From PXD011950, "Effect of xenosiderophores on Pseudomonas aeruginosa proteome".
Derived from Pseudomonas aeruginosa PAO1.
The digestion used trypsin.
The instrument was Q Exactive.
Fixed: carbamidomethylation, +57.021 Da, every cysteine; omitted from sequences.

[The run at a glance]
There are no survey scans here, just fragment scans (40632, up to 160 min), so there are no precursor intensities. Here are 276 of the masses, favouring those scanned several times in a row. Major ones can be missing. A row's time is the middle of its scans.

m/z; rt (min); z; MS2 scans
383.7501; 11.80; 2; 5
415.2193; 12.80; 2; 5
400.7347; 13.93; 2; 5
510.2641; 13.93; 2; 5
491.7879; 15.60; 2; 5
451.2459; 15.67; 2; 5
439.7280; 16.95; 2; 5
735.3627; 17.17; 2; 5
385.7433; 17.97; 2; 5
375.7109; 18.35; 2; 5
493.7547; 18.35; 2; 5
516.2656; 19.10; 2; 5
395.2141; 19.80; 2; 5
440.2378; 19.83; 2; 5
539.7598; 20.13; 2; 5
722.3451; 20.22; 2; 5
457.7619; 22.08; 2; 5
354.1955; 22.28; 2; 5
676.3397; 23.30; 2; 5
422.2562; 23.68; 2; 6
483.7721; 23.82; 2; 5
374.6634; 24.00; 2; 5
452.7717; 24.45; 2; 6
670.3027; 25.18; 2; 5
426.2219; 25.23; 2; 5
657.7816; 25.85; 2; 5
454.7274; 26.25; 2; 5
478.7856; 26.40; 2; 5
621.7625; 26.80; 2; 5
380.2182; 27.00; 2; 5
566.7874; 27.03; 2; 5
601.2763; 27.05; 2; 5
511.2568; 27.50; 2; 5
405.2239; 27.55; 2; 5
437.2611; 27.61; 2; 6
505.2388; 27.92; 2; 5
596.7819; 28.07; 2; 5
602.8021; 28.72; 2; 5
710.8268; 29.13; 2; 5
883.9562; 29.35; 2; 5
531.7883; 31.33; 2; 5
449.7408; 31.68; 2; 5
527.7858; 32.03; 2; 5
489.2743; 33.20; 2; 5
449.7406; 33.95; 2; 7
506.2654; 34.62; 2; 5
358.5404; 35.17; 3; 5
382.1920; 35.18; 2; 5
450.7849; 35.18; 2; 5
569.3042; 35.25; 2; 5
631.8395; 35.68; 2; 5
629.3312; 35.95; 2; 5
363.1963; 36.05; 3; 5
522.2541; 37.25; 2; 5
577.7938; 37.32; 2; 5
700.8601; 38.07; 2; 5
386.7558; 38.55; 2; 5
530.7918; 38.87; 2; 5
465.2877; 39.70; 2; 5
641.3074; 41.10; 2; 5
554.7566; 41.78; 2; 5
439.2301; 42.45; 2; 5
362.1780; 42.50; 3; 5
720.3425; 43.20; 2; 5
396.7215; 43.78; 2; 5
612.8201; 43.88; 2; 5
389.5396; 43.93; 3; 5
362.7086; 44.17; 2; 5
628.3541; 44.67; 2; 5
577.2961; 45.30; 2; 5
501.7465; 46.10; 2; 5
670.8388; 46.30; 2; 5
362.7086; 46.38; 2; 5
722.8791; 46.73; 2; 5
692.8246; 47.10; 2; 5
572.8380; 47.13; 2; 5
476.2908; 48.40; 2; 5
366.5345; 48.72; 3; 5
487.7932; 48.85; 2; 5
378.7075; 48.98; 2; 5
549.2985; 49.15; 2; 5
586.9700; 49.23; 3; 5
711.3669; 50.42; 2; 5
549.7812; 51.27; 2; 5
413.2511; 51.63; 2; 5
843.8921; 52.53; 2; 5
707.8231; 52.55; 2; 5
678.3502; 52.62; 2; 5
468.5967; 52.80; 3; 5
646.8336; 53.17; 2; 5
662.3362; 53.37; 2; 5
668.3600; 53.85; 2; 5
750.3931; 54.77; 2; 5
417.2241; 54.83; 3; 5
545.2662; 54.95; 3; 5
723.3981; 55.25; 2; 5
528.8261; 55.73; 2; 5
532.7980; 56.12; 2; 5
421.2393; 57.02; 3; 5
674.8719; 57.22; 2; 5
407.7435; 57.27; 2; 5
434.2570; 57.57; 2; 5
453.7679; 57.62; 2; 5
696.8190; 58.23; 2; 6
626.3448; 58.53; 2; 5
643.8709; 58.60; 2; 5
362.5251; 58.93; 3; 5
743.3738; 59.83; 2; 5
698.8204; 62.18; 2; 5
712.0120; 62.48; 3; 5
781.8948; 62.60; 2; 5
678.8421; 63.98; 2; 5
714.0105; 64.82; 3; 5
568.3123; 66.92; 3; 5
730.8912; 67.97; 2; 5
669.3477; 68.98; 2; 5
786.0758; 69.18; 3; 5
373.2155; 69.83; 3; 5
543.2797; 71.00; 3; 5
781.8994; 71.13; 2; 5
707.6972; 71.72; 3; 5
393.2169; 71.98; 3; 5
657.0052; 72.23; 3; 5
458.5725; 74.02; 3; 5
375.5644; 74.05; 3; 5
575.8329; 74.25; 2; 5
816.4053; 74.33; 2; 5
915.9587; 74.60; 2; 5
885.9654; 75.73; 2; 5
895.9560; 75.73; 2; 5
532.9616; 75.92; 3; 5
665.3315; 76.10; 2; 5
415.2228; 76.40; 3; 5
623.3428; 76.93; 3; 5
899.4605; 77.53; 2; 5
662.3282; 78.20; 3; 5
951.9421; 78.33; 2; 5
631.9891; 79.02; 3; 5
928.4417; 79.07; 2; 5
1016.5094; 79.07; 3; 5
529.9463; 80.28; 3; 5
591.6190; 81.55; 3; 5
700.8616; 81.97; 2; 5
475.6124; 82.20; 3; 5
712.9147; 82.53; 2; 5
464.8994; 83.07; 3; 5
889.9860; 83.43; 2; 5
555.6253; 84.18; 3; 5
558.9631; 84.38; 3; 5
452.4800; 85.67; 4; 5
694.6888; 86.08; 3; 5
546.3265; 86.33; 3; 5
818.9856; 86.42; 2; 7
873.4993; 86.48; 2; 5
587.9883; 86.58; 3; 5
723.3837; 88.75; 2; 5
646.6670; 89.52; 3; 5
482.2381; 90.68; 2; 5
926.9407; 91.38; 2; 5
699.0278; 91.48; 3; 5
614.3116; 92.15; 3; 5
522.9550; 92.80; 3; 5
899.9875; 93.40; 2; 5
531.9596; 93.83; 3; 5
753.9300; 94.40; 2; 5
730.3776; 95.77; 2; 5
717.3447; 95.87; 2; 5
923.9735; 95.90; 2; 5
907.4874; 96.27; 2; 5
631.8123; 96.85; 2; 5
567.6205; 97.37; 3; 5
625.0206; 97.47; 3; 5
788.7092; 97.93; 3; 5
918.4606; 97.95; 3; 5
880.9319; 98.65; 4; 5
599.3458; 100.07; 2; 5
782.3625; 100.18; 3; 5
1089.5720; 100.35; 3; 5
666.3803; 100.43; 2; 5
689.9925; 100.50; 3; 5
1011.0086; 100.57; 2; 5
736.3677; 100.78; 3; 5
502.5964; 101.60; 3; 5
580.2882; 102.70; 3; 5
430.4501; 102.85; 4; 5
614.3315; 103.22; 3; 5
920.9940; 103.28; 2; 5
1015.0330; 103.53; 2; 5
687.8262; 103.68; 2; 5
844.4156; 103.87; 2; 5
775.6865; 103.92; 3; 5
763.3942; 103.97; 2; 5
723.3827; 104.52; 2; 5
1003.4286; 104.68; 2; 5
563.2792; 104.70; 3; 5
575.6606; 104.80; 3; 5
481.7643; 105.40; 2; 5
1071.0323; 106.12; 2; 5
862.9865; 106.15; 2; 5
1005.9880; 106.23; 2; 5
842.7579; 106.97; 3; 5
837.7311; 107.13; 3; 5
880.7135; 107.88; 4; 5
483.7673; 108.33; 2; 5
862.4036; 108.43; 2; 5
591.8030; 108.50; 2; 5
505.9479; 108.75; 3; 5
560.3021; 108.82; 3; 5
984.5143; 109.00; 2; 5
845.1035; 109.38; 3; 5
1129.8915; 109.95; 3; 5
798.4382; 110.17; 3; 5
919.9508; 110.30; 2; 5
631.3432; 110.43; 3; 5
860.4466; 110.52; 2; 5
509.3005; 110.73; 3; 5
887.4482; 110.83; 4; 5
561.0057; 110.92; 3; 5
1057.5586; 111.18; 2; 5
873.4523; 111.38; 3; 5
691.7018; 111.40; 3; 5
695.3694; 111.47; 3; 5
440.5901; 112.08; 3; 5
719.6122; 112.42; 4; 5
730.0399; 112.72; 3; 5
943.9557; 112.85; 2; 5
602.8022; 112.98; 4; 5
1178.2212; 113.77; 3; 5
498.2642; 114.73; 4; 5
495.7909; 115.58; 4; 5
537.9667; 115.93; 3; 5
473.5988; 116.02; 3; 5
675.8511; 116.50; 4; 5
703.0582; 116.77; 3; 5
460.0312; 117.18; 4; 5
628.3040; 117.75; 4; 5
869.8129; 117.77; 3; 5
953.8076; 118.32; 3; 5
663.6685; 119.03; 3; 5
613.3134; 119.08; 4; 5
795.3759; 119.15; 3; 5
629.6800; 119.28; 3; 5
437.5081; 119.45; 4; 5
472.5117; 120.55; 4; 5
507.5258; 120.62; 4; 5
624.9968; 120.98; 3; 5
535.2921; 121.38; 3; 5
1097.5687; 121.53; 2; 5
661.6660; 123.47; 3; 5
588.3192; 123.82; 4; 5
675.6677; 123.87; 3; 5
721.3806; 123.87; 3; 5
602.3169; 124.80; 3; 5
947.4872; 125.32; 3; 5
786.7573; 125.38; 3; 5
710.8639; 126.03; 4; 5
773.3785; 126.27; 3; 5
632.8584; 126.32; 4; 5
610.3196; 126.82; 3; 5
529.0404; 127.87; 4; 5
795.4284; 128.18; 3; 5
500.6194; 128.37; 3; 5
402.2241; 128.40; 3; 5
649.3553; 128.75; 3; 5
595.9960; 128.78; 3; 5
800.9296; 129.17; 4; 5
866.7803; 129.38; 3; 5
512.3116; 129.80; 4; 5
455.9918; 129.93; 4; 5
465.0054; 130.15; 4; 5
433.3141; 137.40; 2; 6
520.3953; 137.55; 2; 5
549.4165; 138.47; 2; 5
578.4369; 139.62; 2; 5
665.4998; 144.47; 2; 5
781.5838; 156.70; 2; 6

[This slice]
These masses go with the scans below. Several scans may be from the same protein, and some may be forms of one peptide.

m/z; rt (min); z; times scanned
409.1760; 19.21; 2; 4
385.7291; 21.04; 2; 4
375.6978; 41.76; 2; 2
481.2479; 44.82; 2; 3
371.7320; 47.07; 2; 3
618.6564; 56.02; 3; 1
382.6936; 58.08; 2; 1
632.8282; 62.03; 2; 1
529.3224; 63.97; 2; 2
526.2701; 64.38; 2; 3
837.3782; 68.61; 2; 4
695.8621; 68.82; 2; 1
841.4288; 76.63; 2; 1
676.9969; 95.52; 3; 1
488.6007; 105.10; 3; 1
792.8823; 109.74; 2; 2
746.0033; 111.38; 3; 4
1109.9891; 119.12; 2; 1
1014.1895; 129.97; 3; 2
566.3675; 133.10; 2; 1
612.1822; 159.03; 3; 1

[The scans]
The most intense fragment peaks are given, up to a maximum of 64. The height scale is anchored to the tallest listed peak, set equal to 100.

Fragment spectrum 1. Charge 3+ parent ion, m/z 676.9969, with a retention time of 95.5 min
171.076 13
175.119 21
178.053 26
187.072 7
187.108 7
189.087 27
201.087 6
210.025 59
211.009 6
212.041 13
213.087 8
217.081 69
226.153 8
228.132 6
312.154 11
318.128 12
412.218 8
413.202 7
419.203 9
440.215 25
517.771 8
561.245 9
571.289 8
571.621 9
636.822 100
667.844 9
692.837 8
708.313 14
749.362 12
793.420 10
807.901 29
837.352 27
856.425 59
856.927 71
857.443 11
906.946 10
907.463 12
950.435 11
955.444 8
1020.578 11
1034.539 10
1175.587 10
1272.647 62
Fragment assignments: 175.119 -> y1 +R, 561.245 -> y4 +PCE, 708.313 -> y5 +F, 837.352 -> y6 +E, 950.435 -> y7 +I, 1175.587 -> y9 +PK, 1272.647 -> y10 +P, 636.822 -> y10^2, 807.901 -> y13^2 +DVQ, 856.425 -> y14^2 +P, 571.289 -> y14^3, 906.946 -> y15^2 +T, 217.081 -> b2 +TD, 318.128 -> b3 +T, 955.444 -> y16-H2O^2, 189.087 -> a2, 213.087 -> internal PD, 226.153 -> internal PK, 228.132 -> internal VQ, 312.154 -> internal PDV, 413.202 -> internal TPDV, 440.215 -> internal PDVQ, 571.621 -> y14^3 isotope, 856.927 -> y14^2 isotope
Putative peptide: TDTPDVQPPKIEFPCER (0.99)
From: UPF0250 protein PA3998 (PA3998, Q9X6V8)

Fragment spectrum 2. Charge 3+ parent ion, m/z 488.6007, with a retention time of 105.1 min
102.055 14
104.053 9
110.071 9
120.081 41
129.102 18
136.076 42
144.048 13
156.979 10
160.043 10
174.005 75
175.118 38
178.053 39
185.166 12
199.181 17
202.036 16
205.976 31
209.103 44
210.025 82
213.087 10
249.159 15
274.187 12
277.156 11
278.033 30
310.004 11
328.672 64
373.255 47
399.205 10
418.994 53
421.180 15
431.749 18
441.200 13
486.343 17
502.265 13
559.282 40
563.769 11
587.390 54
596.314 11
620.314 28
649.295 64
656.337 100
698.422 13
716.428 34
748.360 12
Fragment assignments: 175.118 -> y1 +R, 274.187 -> y2 +V, 373.255 -> y3 +V, 486.343 -> y4 +L, 587.390 -> y5 +T, 716.428 -> y6 +E, 209.103 -> b2 +HA, 421.180 -> b4 +PD, 649.295 -> b6 +LD, 748.360 -> b7 +V, 698.422 -> y6-H2O, 441.200 -> internal PDLD, 102.055 -> immonium E, 110.071 -> immonium H
Putative peptide: HAPDLDVETLVVR (0.99)
From: UPF0250 protein PA3998 (PA3998, Q9X6V8)

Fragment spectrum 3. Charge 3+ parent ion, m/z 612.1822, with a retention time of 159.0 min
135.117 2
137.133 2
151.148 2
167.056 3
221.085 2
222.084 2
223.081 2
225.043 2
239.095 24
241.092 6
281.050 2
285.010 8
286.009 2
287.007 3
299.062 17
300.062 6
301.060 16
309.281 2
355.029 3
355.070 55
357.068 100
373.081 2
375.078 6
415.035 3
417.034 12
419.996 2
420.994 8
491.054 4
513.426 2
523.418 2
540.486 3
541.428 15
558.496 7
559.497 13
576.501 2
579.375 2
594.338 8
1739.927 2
Fragment assignments: -
Putative peptide: unassigned

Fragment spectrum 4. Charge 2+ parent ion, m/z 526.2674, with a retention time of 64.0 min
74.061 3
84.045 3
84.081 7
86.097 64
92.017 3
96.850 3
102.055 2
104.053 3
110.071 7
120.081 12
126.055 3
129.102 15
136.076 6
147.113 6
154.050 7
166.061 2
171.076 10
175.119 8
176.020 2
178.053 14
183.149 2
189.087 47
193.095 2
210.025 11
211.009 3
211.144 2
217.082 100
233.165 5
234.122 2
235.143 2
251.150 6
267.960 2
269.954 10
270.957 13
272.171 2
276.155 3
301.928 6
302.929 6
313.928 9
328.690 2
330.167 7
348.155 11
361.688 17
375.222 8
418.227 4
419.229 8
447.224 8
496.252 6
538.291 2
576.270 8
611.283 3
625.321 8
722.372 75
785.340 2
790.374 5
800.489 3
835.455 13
Fragment assignments: 147.113 -> y1 +K, 276.155 -> y2 +E, 375.222 -> y3 +V, 538.291 -> y4 +Y, 625.321 -> y5 +S, 722.372 -> y6 +P, 361.688 -> y6^2, 835.455 -> y7 +L, 418.227 -> y7^2, 217.082 -> b2 +SE, 330.167 -> b3 +L, 129.102 -> y1-H2O, 189.087 -> a2, 183.149 -> internal LP-CO, 211.144 -> internal LP, 348.155 -> internal PSY, 447.224 -> internal PSYV, 576.270 -> internal PSYVE, 84.045 -> immonium E-H2O, 84.081 -> immonium K-NH3, 86.097 -> immonium L/I, 102.055 -> immonium E, 136.076 -> immonium Y
Putative peptide: SELPSYVEK (0.99)
From: S-(hydroxymethyl)glutathione dehydrogenase (adhC, Q9HY01)

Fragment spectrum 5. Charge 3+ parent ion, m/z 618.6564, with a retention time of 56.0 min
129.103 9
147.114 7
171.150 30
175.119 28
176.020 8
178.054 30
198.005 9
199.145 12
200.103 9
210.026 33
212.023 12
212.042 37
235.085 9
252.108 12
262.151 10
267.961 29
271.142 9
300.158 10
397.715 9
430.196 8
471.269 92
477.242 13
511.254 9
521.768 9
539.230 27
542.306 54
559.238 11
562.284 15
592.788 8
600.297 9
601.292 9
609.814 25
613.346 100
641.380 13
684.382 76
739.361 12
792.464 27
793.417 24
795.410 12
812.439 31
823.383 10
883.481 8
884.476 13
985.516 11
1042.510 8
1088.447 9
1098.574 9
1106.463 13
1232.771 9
Fragment assignments: 175.119 -> y1 +R, 471.269 -> y4 +PAQ, 542.306 -> y5 +A, 613.346 -> y6 +A, 684.382 -> y7 +A, 812.439 -> y8 +Q, 883.481 -> y9 +A, 1098.574 -> y12 +GSA, 199.145 -> b2 +VV, 511.254 -> b5-H2O, 739.361 -> b7-NH3, 795.410 -> b8-H2O, 171.150 -> a2, 200.103 -> internal AQ, 271.142 -> internal AAQ, 430.196 -> internal VDNT
Putative peptide: VVDNTVQGSAAQAAAPAQR (0.99)
From: Cell division protein FtsZ (ftsZ, P47204)

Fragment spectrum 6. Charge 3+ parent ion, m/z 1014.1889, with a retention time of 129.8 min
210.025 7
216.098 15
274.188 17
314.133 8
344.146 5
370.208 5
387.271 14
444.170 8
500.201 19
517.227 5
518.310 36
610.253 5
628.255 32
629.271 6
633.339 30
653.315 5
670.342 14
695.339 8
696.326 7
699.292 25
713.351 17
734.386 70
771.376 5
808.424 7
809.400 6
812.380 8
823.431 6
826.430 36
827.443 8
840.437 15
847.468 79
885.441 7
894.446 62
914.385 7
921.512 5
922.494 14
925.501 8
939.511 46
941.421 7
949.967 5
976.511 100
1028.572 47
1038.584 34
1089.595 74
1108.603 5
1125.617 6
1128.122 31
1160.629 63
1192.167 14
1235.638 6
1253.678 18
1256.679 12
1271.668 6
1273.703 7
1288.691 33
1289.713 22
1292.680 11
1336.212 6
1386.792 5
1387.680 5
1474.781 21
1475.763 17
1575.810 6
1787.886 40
Fragment assignments: 274.188 -> y2 +VR, 387.271 -> y3 +L, 518.310 -> y4 +M, 633.339 -> y5 +D, 734.386 -> y6 +T, 847.468 -> y7 +I, 976.511 -> y8 +E, 1089.595 -> y9 +L, 1160.629 -> y10 +A, 1288.691 -> y11 +Q, 1575.810 -> y14 +TGE, 1787.886 -> y16 +PD, 894.446 -> y16^2, 713.351 -> b7, 826.430 -> b8 +L, 939.511 -> b9 +L, 1038.584 -> b10 +V, 1125.617 -> b11 +S, 1253.678 -> b12 +Q, 1271.668 -> y11-NH3, 885.441 -> y16-H2O^2, 949.967 -> y17-NH3^2, 695.339 -> b7-H2O, 696.326 -> b7-NH3, 808.424 -> b8-H2O, 809.400 -> b8-NH3, 921.512 -> b9-H2O, 922.494 -> b9-NH3, 1108.603 -> b11-NH3, 216.098 -> internal SQ, 314.133 -> internal PDT, 344.146 -> internal DDL, 370.208 -> internal GVNV, 444.170 -> internal NVDD, 500.201 -> internal PDTGE, 628.255 -> internal PDTGEQ
Putative peptide: LGVNVDDLLVSQPDTGEQALEITDMLVR (0.99)
From: Protein RecA (recA, P08280)

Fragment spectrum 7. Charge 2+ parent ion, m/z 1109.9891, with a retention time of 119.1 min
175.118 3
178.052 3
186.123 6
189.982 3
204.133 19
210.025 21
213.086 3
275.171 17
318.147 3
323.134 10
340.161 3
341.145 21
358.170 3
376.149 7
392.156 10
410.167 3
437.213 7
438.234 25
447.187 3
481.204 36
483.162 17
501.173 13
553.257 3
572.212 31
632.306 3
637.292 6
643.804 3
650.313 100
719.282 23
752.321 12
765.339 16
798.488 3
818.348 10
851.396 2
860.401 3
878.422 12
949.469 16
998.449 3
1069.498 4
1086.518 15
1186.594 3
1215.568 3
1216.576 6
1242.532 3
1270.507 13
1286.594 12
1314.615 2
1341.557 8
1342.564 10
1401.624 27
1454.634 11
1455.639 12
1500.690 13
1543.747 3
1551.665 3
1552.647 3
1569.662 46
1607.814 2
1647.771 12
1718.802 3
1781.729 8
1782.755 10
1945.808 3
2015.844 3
Fragment assignments: 204.133 -> y2 +GK, 275.171 -> y3 +A, 438.234 -> y4 +Y, 553.257 -> y5 +D, 650.313 -> y6 +P, 765.339 -> y7 +D, 878.422 -> y8 +L, 949.469 -> y9 +A, 1086.518 -> y10 +H, 1215.568 -> y11 +E, 1286.594 -> y12 +A, 643.804 -> y12^2, 1401.624 -> y13 +D, 1500.690 -> y14 +V, 1647.771 -> y15 +F, 1718.802 -> y16 +A, 341.145 -> b4, 501.173 -> b5 +C, 572.212 -> b6 +A, 719.282 -> b7 +F, 818.348 -> b8 +V, 1270.507 -> b12, 1341.557 -> b13 +A, 1454.634 -> b14 +L, 1569.662 -> b15 +D, 1781.729 -> b17 +PD, 2015.844 -> b19 +YA, 186.123 -> y2-H2O, 632.306 -> y6-H2O, 1069.498 -> y10-NH3, 851.396 -> y16-NH3^2, 323.134 -> b4-H2O, 483.162 -> b5-H2O, 1551.665 -> b15-H2O, 1552.647 -> b15-NH3, 213.086 -> internal DP, 376.149 -> internal PDY, 437.213 -> internal HALD, 447.187 -> internal PDYA, 1342.564 -> b13 isotope, 1455.639 -> b14 isotope
Putative peptide: (-17.03)-QGATCAFVDAEHALDPDYAGK (0.99)
From: Protein RecA (recA, P08280)

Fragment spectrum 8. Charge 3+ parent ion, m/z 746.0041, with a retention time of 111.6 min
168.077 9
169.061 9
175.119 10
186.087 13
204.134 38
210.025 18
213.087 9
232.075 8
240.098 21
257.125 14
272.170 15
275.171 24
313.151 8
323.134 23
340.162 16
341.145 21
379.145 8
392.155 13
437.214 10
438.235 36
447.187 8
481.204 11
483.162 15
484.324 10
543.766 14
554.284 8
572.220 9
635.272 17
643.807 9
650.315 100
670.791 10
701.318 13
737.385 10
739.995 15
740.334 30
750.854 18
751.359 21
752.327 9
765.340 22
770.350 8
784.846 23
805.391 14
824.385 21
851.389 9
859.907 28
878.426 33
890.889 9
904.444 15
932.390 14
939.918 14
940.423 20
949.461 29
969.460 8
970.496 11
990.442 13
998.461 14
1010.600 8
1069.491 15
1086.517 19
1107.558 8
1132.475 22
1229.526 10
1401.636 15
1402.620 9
Against scan 7, this peptide measures about 17.03 Da heavier. The peaks in common include scan 7's y4, y6, y7, y8, y9, y10, y12^2 and y13.
Fragment assignments: 204.134 -> y2 +GK, 275.171 -> y3 +A, 438.235 -> y4 +Y, 650.315 -> y6 +PD, 765.340 -> y7 +D, 878.426 -> y8 +L, 949.461 -> y9 +A, 1086.517 -> y10 +H, 543.766 -> y10^2, 643.807 -> y12^2 +AE, 1401.636 -> y13 +D, 701.318 -> y13^2, 750.854 -> y14^2 +V, 824.385 -> y15^2 +F, 859.907 -> y16^2 +A, 939.918 -> y17^2 +C, 990.442 -> y18^2 +T, 186.087 -> b2 +QG, 257.125 -> b3 +A, 1069.491 -> y10-NH3, 851.389 -> y16-NH3^2, 168.077 -> b2-H2O, 169.061 -> b2-NH3, 240.098 -> b3-NH3, 340.162 -> b4-H2O, 341.145 -> b4-NH3, 572.220 -> b6-NH3, 932.390 -> b9-H2O, 1132.475 -> b11-H2O, 635.272 -> b12-H2O^2, 670.791 -> b13-H2O^2, 784.846 -> b15-H2O^2, 890.889 -> b17-H2O^2, 739.995 -> parent-H2O^3, 740.334 -> parent-NH3^3, 213.087 -> internal DP, 232.075 -> internal CA, 379.145 -> internal CAF, 437.214 -> internal HALD, 447.187 -> internal PDYA, 751.359 -> y14^2 isotope, 940.423 -> y17^2 isotope
Putative peptide: QGATCAFVDAEHALDPDYAGK (0.99)
From: Protein RecA (recA, P08280)

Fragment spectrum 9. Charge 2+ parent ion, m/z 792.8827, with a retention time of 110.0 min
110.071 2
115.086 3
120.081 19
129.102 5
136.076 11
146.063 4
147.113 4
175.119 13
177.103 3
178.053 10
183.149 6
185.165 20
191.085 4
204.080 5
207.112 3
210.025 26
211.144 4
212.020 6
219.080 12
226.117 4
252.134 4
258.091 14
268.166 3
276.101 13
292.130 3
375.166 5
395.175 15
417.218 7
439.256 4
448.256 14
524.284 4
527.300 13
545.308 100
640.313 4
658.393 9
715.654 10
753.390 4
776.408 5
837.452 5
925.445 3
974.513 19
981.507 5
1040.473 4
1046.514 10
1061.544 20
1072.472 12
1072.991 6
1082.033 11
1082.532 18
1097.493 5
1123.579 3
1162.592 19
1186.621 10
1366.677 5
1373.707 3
Fragment assignments: 147.113 -> y1 +K, 448.256 -> y4 +PGF, 545.308 -> y5 +P, 658.393 -> y6 +L, 974.513 -> y9 +GMQ, 1061.544 -> y10 +S, 1162.592 -> y11 +T, 1366.677 -> y13 +GF, 219.080 -> b2 +MS, 276.101 -> b3 +G, 129.102 -> y1-H2O, 258.091 -> b3-H2O, 191.085 -> a2, 183.149 -> internal LP-CO, 211.144 -> internal LP, 252.134 -> internal PPG, 292.130 -> internal SGF, 120.081 -> immonium F
Putative peptide: MSGFTSGMQLPPGFK (0.99)
From: Nucleoid-associated protein PA1533 (PA1533, Q9I3I0)

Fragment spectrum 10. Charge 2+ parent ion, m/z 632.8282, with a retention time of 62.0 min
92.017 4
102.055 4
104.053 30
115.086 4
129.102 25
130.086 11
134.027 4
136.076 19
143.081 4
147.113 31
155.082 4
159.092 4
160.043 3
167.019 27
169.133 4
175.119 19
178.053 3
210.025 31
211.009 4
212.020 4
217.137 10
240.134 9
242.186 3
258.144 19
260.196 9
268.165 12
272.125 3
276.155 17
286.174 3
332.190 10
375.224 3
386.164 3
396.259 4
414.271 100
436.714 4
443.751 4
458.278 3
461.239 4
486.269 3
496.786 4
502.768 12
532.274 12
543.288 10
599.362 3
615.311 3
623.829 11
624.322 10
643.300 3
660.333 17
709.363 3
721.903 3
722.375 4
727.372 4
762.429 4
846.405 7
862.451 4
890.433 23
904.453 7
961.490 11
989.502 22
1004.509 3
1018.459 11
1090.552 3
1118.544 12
Relative to scan 4, this peptide measures about 213.12 Da heavier. Shared peaks include scan 4's y1, y2, y3 and y6. Shifted by that mass: that scan's b3 to 543.288 (b5 here).
Fragment assignments: 147.113 -> y1 +K, 276.155 -> y2 +E, 375.224 -> y3 +V, 722.375 -> y6 +PSY, 543.288 -> b5, 727.372 -> b7 +PS, 890.433 -> b8 +Y, 989.502 -> b9 +V, 1118.544 -> b10 +E, 129.102 -> y1-H2O, 130.086 -> y1-NH3, 258.144 -> y2-H2O, 709.363 -> b7-H2O, 436.714 -> b8-H2O^2, 1090.552 -> a10, 623.829 -> parent-H2O^2, 624.322 -> parent-NH3^2, 461.239 -> internal LPSY, 486.269 -> internal RSEL, 102.055 -> immonium E, 136.076 -> immonium Y
Putative peptide: GRSELPSYVEK (0.98)
From: S-(hydroxymethyl)glutathione dehydrogenase (adhC, Q9HY01)
Probable second peptide in the scan: GGMGDWQAEGQK (2+, m/z 632.27): 332.190 -> y3, 532.274 -> y5, 660.333 -> y6, 846.405 -> y7, 1018.459 -> y9

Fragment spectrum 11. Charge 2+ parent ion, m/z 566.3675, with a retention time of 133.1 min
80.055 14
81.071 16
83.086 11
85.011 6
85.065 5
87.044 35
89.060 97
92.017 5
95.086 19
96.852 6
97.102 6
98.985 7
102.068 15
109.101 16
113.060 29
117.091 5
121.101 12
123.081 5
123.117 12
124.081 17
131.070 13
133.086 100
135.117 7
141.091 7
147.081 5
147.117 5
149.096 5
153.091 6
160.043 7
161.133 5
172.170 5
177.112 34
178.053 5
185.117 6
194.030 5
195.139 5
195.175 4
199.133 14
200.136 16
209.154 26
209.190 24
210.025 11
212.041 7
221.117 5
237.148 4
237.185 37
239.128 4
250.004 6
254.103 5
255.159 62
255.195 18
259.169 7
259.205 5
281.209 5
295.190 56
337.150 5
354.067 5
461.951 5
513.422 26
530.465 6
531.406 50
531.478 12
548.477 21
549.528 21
Fragment assignments: -
Putative peptide: no confident match

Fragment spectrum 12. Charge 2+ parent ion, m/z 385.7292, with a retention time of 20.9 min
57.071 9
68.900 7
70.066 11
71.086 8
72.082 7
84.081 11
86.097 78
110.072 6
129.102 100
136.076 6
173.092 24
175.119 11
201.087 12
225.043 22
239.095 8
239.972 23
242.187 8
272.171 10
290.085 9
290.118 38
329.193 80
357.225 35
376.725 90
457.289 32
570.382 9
Fragment assignments: 175.119 -> y1 +R, 272.171 -> y2 +P, 329.193 -> y3 +G, 457.289 -> y4 +K, 201.087 -> b2 +EA, 173.092 -> a2, 376.725 -> parent-H2O^2, 242.187 -> internal LK, 70.066 -> immonium P, 84.081 -> immonium K-NH3, 86.097 -> immonium L/I
Putative peptide: EALKGPR (0.99)
From: Nitronate monooxygenase (nmoA, Q9HWH9)

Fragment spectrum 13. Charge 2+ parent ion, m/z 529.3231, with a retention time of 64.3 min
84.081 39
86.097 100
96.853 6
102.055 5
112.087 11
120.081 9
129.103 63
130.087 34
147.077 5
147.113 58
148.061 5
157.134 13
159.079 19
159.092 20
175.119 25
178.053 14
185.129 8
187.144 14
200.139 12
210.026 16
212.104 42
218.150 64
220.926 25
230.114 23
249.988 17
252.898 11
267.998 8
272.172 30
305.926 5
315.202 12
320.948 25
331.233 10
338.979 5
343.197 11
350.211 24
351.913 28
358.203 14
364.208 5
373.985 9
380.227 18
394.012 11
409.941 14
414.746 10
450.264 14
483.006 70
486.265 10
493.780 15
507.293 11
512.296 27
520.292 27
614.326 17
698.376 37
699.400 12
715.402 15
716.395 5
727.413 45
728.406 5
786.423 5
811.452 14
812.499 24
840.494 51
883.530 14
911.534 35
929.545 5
Fragment assignments: 147.113 -> y1 +K, 218.150 -> y2 +A, 331.233 -> y3 +L, 486.265 -> b4, 614.326 -> b5 +Q, 727.413 -> b6 +L, 364.208 -> b6^2, 840.494 -> b7 +L, 911.534 -> b8 +A, 129.103 -> y1-H2O, 130.087 -> y1-NH3, 200.139 -> y2-H2O, 187.144 -> a2, 812.499 -> a7, 84.081 -> immonium K-NH3, 86.097 -> immonium L/I, 112.087 -> immonium R-NH3
Putative peptide: TIRDQLLAK (0.99)
From: Protein RecA (recA, P08280)

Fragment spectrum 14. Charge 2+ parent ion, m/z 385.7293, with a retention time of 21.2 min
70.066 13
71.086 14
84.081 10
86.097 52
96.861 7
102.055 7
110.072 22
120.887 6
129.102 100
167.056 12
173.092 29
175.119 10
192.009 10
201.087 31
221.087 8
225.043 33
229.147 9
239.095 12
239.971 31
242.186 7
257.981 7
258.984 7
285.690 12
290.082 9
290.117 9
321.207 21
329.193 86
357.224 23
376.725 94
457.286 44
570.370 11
The same precursor as scan 12 and at about the same time. The peaks in common include that scan's b2, y1, y3 and y4.
Fragment assignments: 175.119 -> y1 +R, 329.193 -> y3 +GP, 457.286 -> y4 +K, 229.147 -> y4^2, 570.370 -> y5 +L, 285.690 -> y5^2, 321.207 -> y6^2 +A, 201.087 -> b2 +EA, 102.055 -> a1, 173.092 -> a2, 376.725 -> parent-H2O^2, 242.186 -> internal LK, 70.066 -> immonium P, 84.081 -> immonium K-NH3, 86.097 -> immonium L/I
Putative peptide: EALKGPR (0.98)
From: Nitronate monooxygenase (nmoA, Q9HWH9)

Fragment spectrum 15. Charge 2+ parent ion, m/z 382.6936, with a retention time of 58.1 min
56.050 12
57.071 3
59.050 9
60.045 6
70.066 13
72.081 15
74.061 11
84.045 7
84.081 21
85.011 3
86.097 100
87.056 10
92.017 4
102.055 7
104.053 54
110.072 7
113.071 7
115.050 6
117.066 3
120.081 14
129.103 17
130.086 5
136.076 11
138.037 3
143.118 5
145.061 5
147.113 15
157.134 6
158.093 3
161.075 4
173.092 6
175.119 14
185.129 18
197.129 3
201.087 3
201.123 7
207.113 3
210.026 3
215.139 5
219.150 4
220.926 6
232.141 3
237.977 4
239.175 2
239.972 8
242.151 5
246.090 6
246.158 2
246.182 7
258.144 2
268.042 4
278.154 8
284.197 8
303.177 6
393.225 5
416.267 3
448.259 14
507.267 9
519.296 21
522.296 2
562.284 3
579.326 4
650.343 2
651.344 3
Fragment assignments: 147.113 -> y1 +K, 278.154 -> y2 +M, 448.259 -> y4 +GL, 519.296 -> y5 +A, 115.050 -> b2 +GG, 246.090 -> b3 +M, 129.103 -> y1-H2O, 130.086 -> y1-NH3, 87.056 -> a2, 242.151 -> internal AGL, 84.081 -> immonium K-NH3, 86.097 -> immonium L/I, 104.053 -> immonium M
Putative peptide: GGMAGLMK (0.98)
From: Nucleoid-associated protein PA1533 (PA1533, Q9I3I0)

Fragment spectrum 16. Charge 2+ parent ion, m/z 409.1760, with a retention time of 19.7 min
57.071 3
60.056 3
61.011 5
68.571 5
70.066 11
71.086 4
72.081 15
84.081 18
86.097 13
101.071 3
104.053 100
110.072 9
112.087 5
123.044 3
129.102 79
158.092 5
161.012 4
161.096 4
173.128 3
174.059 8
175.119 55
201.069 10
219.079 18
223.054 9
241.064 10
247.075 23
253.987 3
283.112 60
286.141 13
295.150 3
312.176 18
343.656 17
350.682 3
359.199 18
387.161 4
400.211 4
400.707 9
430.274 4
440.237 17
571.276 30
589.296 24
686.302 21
Fragment assignments: -
Putative peptide: none found

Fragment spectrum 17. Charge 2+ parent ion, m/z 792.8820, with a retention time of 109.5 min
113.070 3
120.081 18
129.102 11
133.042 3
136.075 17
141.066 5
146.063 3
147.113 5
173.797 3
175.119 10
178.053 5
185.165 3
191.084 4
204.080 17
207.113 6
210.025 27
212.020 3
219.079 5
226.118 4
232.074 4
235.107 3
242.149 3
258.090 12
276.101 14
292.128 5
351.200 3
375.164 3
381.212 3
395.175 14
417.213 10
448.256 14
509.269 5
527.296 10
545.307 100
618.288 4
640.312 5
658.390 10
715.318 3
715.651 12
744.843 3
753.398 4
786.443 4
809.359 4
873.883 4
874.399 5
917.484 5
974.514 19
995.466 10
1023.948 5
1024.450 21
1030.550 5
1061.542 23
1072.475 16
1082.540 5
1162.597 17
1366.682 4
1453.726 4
The same precursor as scan 9 and at about the same time. The peaks in common include scan 9's y1, y4, y5, y6, y9, y10, y11 and y13.
Fragment assignments: 147.113 -> y1 +K, 351.200 -> y3 +GF, 448.256 -> y4 +P, 545.307 -> y5 +P, 658.390 -> y6 +L, 786.443 -> y7 +Q, 917.484 -> y8 +M, 974.514 -> y9 +G, 1061.542 -> y10 +S, 1162.597 -> y11 +T, 1366.682 -> y13 +GF, 1453.726 -> y14 +S, 219.079 -> b2 +MS, 276.101 -> b3 +G, 129.102 -> y1-H2O, 258.090 -> b3-H2O, 191.084 -> a2, 242.149 -> internal QL, 120.081 -> immonium F
Putative peptide: MSGFTSGMQLPPGFK (0.99)
From: Nucleoid-associated protein PA1533 (PA1533, Q9I3I0)
Probable second peptide in the scan: YAGSFGAIDPQTGDGGQLMGAAYK (3+, m/z 792.37): 235.107 -> b2, 292.128 -> b3, 381.212 -> y3, 509.269 -> y5, 640.312 -> y6, 753.398 -> y7

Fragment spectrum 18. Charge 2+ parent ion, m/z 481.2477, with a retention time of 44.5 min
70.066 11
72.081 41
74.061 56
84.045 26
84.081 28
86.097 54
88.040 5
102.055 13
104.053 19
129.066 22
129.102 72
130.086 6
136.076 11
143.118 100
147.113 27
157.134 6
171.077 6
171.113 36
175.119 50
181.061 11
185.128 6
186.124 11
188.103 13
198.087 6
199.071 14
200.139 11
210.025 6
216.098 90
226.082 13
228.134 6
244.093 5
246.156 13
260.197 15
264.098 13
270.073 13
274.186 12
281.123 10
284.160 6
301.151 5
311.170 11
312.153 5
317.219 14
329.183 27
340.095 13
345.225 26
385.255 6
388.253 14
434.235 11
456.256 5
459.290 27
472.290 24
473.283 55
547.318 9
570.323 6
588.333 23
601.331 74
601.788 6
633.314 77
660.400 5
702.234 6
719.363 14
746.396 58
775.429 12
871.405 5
Fragment assignments: 175.119 -> y1 +R, 274.186 -> y2 +V, 345.225 -> y3 +A, 473.283 -> y4 +Q, 633.314 -> y5 +C, 746.396 -> y6 +L, 216.098 -> b2 +TN, 329.183 -> b3 +L, 456.256 -> y4-NH3, 198.087 -> b2-H2O, 199.071 -> b2-NH3, 311.170 -> b3-H2O, 312.153 -> b3-NH3, 74.061 -> a1, 188.103 -> a2, 143.118 -> internal AV-CO, 171.113 -> internal AV, 200.139 -> internal NL-CO, 228.134 -> internal NL, 72.081 -> immonium V, 84.045 -> immonium Q-NH3, 86.097 -> immonium L/I
Putative peptide: TNLCQAVR (0.99)
From: S-(hydroxymethyl)glutathione dehydrogenase (adhC, Q9HY01)

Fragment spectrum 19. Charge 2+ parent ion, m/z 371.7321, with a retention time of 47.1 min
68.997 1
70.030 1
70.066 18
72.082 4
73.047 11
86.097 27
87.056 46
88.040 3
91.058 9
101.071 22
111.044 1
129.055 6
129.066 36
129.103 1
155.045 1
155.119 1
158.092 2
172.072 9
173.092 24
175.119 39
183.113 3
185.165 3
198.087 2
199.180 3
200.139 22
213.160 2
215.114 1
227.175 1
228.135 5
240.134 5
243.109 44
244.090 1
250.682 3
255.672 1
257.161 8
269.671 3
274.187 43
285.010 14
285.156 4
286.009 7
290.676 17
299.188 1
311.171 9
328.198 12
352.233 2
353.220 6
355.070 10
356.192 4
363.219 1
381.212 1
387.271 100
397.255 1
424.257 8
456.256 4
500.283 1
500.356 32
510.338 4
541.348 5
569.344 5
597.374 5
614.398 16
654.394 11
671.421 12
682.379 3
Fragment assignments: 175.119 -> y1 +R, 274.187 -> y2 +V, 387.271 -> y3 +L, 500.356 -> y4 +I, 250.682 -> y4^2, 614.398 -> y5 +N, 671.421 -> y6 +G, 129.066 -> b2 +AG, 243.109 -> b3 +N, 356.192 -> b4 +I, 158.092 -> y1-NH3, 257.161 -> y2-NH3, 597.374 -> y5-NH3, 299.188 -> y5-NH3^2, 654.394 -> y6-NH3, 101.071 -> a2, 215.114 -> a3, 328.198 -> a4, 363.219 -> parent-NH3^2, 172.072 -> internal GN, 185.165 -> internal LV-CO, 199.180 -> internal IL-CO, 200.139 -> internal NI-CO, 213.160 -> internal LV, 227.175 -> internal IL, 228.135 -> internal NI, 285.156 -> internal GNI, 72.082 -> immonium V, 86.097 -> immonium L/I, 87.056 -> immonium N
Putative peptide: AGNILVR (0.99)
From: Large ribosomal subunit protein bL27 (rpmA, Q9HVL7)

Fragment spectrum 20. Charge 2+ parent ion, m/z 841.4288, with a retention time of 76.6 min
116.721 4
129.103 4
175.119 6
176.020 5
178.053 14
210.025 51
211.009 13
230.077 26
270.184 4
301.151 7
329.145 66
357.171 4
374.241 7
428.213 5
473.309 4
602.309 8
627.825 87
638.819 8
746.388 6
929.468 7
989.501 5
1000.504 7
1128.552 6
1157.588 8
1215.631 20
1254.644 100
Fragment assignments: 175.119 -> y1 +R, 989.501 -> y11, 1157.588 -> y13 +PA, 1254.644 -> y14 +P, 627.825 -> y14^2, 230.077 -> b2 +ND, 329.145 -> b3 +V, 428.213 -> b4 +V, 746.388 -> b8-H2O, 301.151 -> a3
Putative peptide: NDVVPPAAAESAAAGVSR (0.90)
From: tRNA pseudouridine synthase A (truA, O87016)

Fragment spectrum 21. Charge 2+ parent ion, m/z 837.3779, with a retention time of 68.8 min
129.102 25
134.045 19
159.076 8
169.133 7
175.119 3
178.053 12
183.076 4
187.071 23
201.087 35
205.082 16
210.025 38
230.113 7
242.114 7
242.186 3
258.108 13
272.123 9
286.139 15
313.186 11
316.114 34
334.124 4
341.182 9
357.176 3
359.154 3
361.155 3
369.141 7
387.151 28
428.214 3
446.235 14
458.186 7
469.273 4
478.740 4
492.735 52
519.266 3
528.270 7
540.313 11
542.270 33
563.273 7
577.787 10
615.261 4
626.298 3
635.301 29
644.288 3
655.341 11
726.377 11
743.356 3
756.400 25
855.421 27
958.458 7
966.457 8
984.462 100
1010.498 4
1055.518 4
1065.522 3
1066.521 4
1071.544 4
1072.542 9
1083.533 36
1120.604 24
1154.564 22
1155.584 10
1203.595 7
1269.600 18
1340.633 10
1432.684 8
Fragment assignments: 134.045 -> y1 +D, 205.082 -> y2 +A, 334.124 -> y3 +E, 242.114 -> b3 +SGP, 341.182 -> b4 +V, 469.273 -> b5 +K, 540.313 -> b6 +A, 655.341 -> b7 +D, 726.377 -> b8 +A, 855.421 -> b9 +E, 428.214 -> b9^2, 984.462 -> b10 +E, 492.735 -> b10^2, 1083.533 -> b11 +V, 542.270 -> b11^2, 1154.564 -> b12 +A, 577.787 -> b12^2, 1269.600 -> b13 +D, 635.301 -> b13^2, 1340.633 -> b14 +A, 187.071 -> y2-H2O, 316.114 -> y3-H2O, 387.151 -> y4-H2O, 966.457 -> b10-H2O, 1065.522 -> b11-H2O, 626.298 -> b13-H2O^2, 313.186 -> a4, 183.076 -> internal AE-H2O, 201.087 -> internal AE, 258.108 -> internal ADA, 272.123 -> internal AEA, 286.139 -> internal VAD, 357.176 -> internal VADA, 1066.521 -> b11-H2O isotope
Putative peptide: SGPVKADAEEVADAEAD (0.99)
From: Protein RecA (recA, P08280)
Probable second peptide in the scan: LKTQMLSDPNVPSSR (2+, m/z 836.94): 175.119 -> y1, 242.186 -> b2, 446.235 -> y4, 756.400 -> y7, 958.458 -> y9, 1071.544 -> y10

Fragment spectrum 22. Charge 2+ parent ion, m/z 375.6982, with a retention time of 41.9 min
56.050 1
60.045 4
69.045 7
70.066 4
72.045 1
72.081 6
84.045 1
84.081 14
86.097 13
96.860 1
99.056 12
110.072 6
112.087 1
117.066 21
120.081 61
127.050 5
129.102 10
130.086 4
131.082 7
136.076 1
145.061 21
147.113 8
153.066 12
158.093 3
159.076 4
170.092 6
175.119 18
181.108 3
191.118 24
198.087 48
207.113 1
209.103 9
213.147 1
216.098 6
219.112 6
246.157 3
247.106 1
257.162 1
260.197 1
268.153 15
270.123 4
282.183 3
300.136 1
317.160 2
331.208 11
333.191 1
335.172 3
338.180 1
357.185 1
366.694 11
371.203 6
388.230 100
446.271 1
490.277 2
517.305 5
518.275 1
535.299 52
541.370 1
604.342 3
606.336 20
Fragment assignments: 175.119 -> y1 +R, 331.208 -> y3 +GV, 388.230 -> y4 +G, 535.299 -> y5 +F, 268.153 -> y5^2, 606.336 -> y6 +A, 145.061 -> b2 +GS, 216.098 -> b3 +A, 158.093 -> y1-NH3, 257.162 -> y2-NH3, 371.203 -> y4-NH3, 518.275 -> y5-NH3, 338.180 -> y7-H2O^2, 127.050 -> b2-H2O, 198.087 -> b3-H2O, 117.066 -> a2, 366.694 -> parent-H2O^2, 131.082 -> internal SA-CO, 159.076 -> internal SA, 191.118 -> internal AF-CO, 219.112 -> internal AF, 60.045 -> immonium S, 72.081 -> immonium V, 112.087 -> immonium R-NH3, 120.081 -> immonium F
Putative peptide: GSAFGGVR (0.98)
From: S-(hydroxymethyl)glutathione dehydrogenase (adhC, Q9HY01)

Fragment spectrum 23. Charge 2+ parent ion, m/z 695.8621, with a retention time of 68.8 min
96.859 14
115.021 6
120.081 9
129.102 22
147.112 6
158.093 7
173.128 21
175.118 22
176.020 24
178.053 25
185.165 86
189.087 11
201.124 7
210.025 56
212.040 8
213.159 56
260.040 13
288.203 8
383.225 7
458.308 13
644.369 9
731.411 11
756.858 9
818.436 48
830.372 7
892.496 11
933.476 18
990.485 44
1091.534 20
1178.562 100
Fragment assignments: 175.118 -> y1 +R, 458.308 -> y4 +VLA, 644.369 -> y6 +AD, 731.411 -> y7 +S, 818.436 -> y8 +S, 933.476 -> y9 +D, 990.485 -> y10 +G, 1091.534 -> y11 +T, 1178.562 -> y12 +S, 213.159 -> b2 +LV, 158.093 -> y1-NH3, 383.225 -> b4-H2O, 185.165 -> a2, 189.087 -> internal ST
Putative peptide: LVSTGDSSADVLAR (0.99)
From: DUF2845 domain-containing protein (CAZ10_02860, A0A0F7QZ89)

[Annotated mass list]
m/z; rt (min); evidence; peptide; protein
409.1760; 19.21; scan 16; unknown; -
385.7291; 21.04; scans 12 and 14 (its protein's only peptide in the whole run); EALKGPR; nmoA (rests on one peptide)
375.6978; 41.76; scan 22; GSAFGGVR; adhC
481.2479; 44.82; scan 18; TNLCQAVR; adhC
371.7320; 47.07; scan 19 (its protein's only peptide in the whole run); AGNILVR; rpmA (rests on one peptide)
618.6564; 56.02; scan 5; VVDNTVQGSAAQAAAPAQR; ftsZ
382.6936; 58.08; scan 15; GGMAGLMK; PA1533
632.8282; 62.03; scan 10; GRSELPSYVEK; adhC
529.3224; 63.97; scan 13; TIRDQLLAK; recA
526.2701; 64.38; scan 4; SELPSYVEK; adhC
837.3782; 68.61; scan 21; SGPVKADAEEVADAEAD; recA
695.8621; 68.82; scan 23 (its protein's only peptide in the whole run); LVSTGDSSADVLAR; DUF2845 domain-containing protein (A0A0F7QZ89) (rests on one peptide)
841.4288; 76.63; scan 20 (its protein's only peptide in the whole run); NDVVPPAAAESAAAGVSR; truA (rests on one peptide)
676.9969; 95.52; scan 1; TDTPDVQPPKIEFPCER; PA3998
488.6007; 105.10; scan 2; HAPDLDVETLVVR; PA3998
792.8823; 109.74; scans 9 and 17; MSGFTSGMQLPPGFK; PA1533
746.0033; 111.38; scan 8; QGATCAFVDAEHALDPDYAGK; recA
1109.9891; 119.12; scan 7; (-17.03)-QGATCAFVDAEHALDPDYAGK; recA
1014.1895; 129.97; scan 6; LGVNVDDLLVSQPDTGEQALEITDMLVR; recA
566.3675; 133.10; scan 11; unknown; -
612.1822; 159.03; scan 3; unknown; -

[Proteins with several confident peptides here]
- Scans 1 and 2: 2 peptides of UPF0250 protein PA3998 (PA3998, Q9X6V8). These scans cover residues 2-18 and 42-54 of its 93 residues.
- Scans 4, 10, 18 and 22: 4 peptides of S-(hydroxymethyl)glutathione dehydrogenase (adhC, Q9HY01). These scans cover residues 104-111 and 312-330 of its 370 residues.
- Scans 6, 7, 8, 13 and 21: 4 peptides of Protein RecA (recA, P08280). These scans cover residues 85-133 and 321-346 of its 346 residues.
- Scans 9, 15 and 17: 2 peptides of Nucleoid-associated protein PA1533 (PA1533, Q9I3I0). These scans cover residues 4-11 and 91-105 of its 108 residues.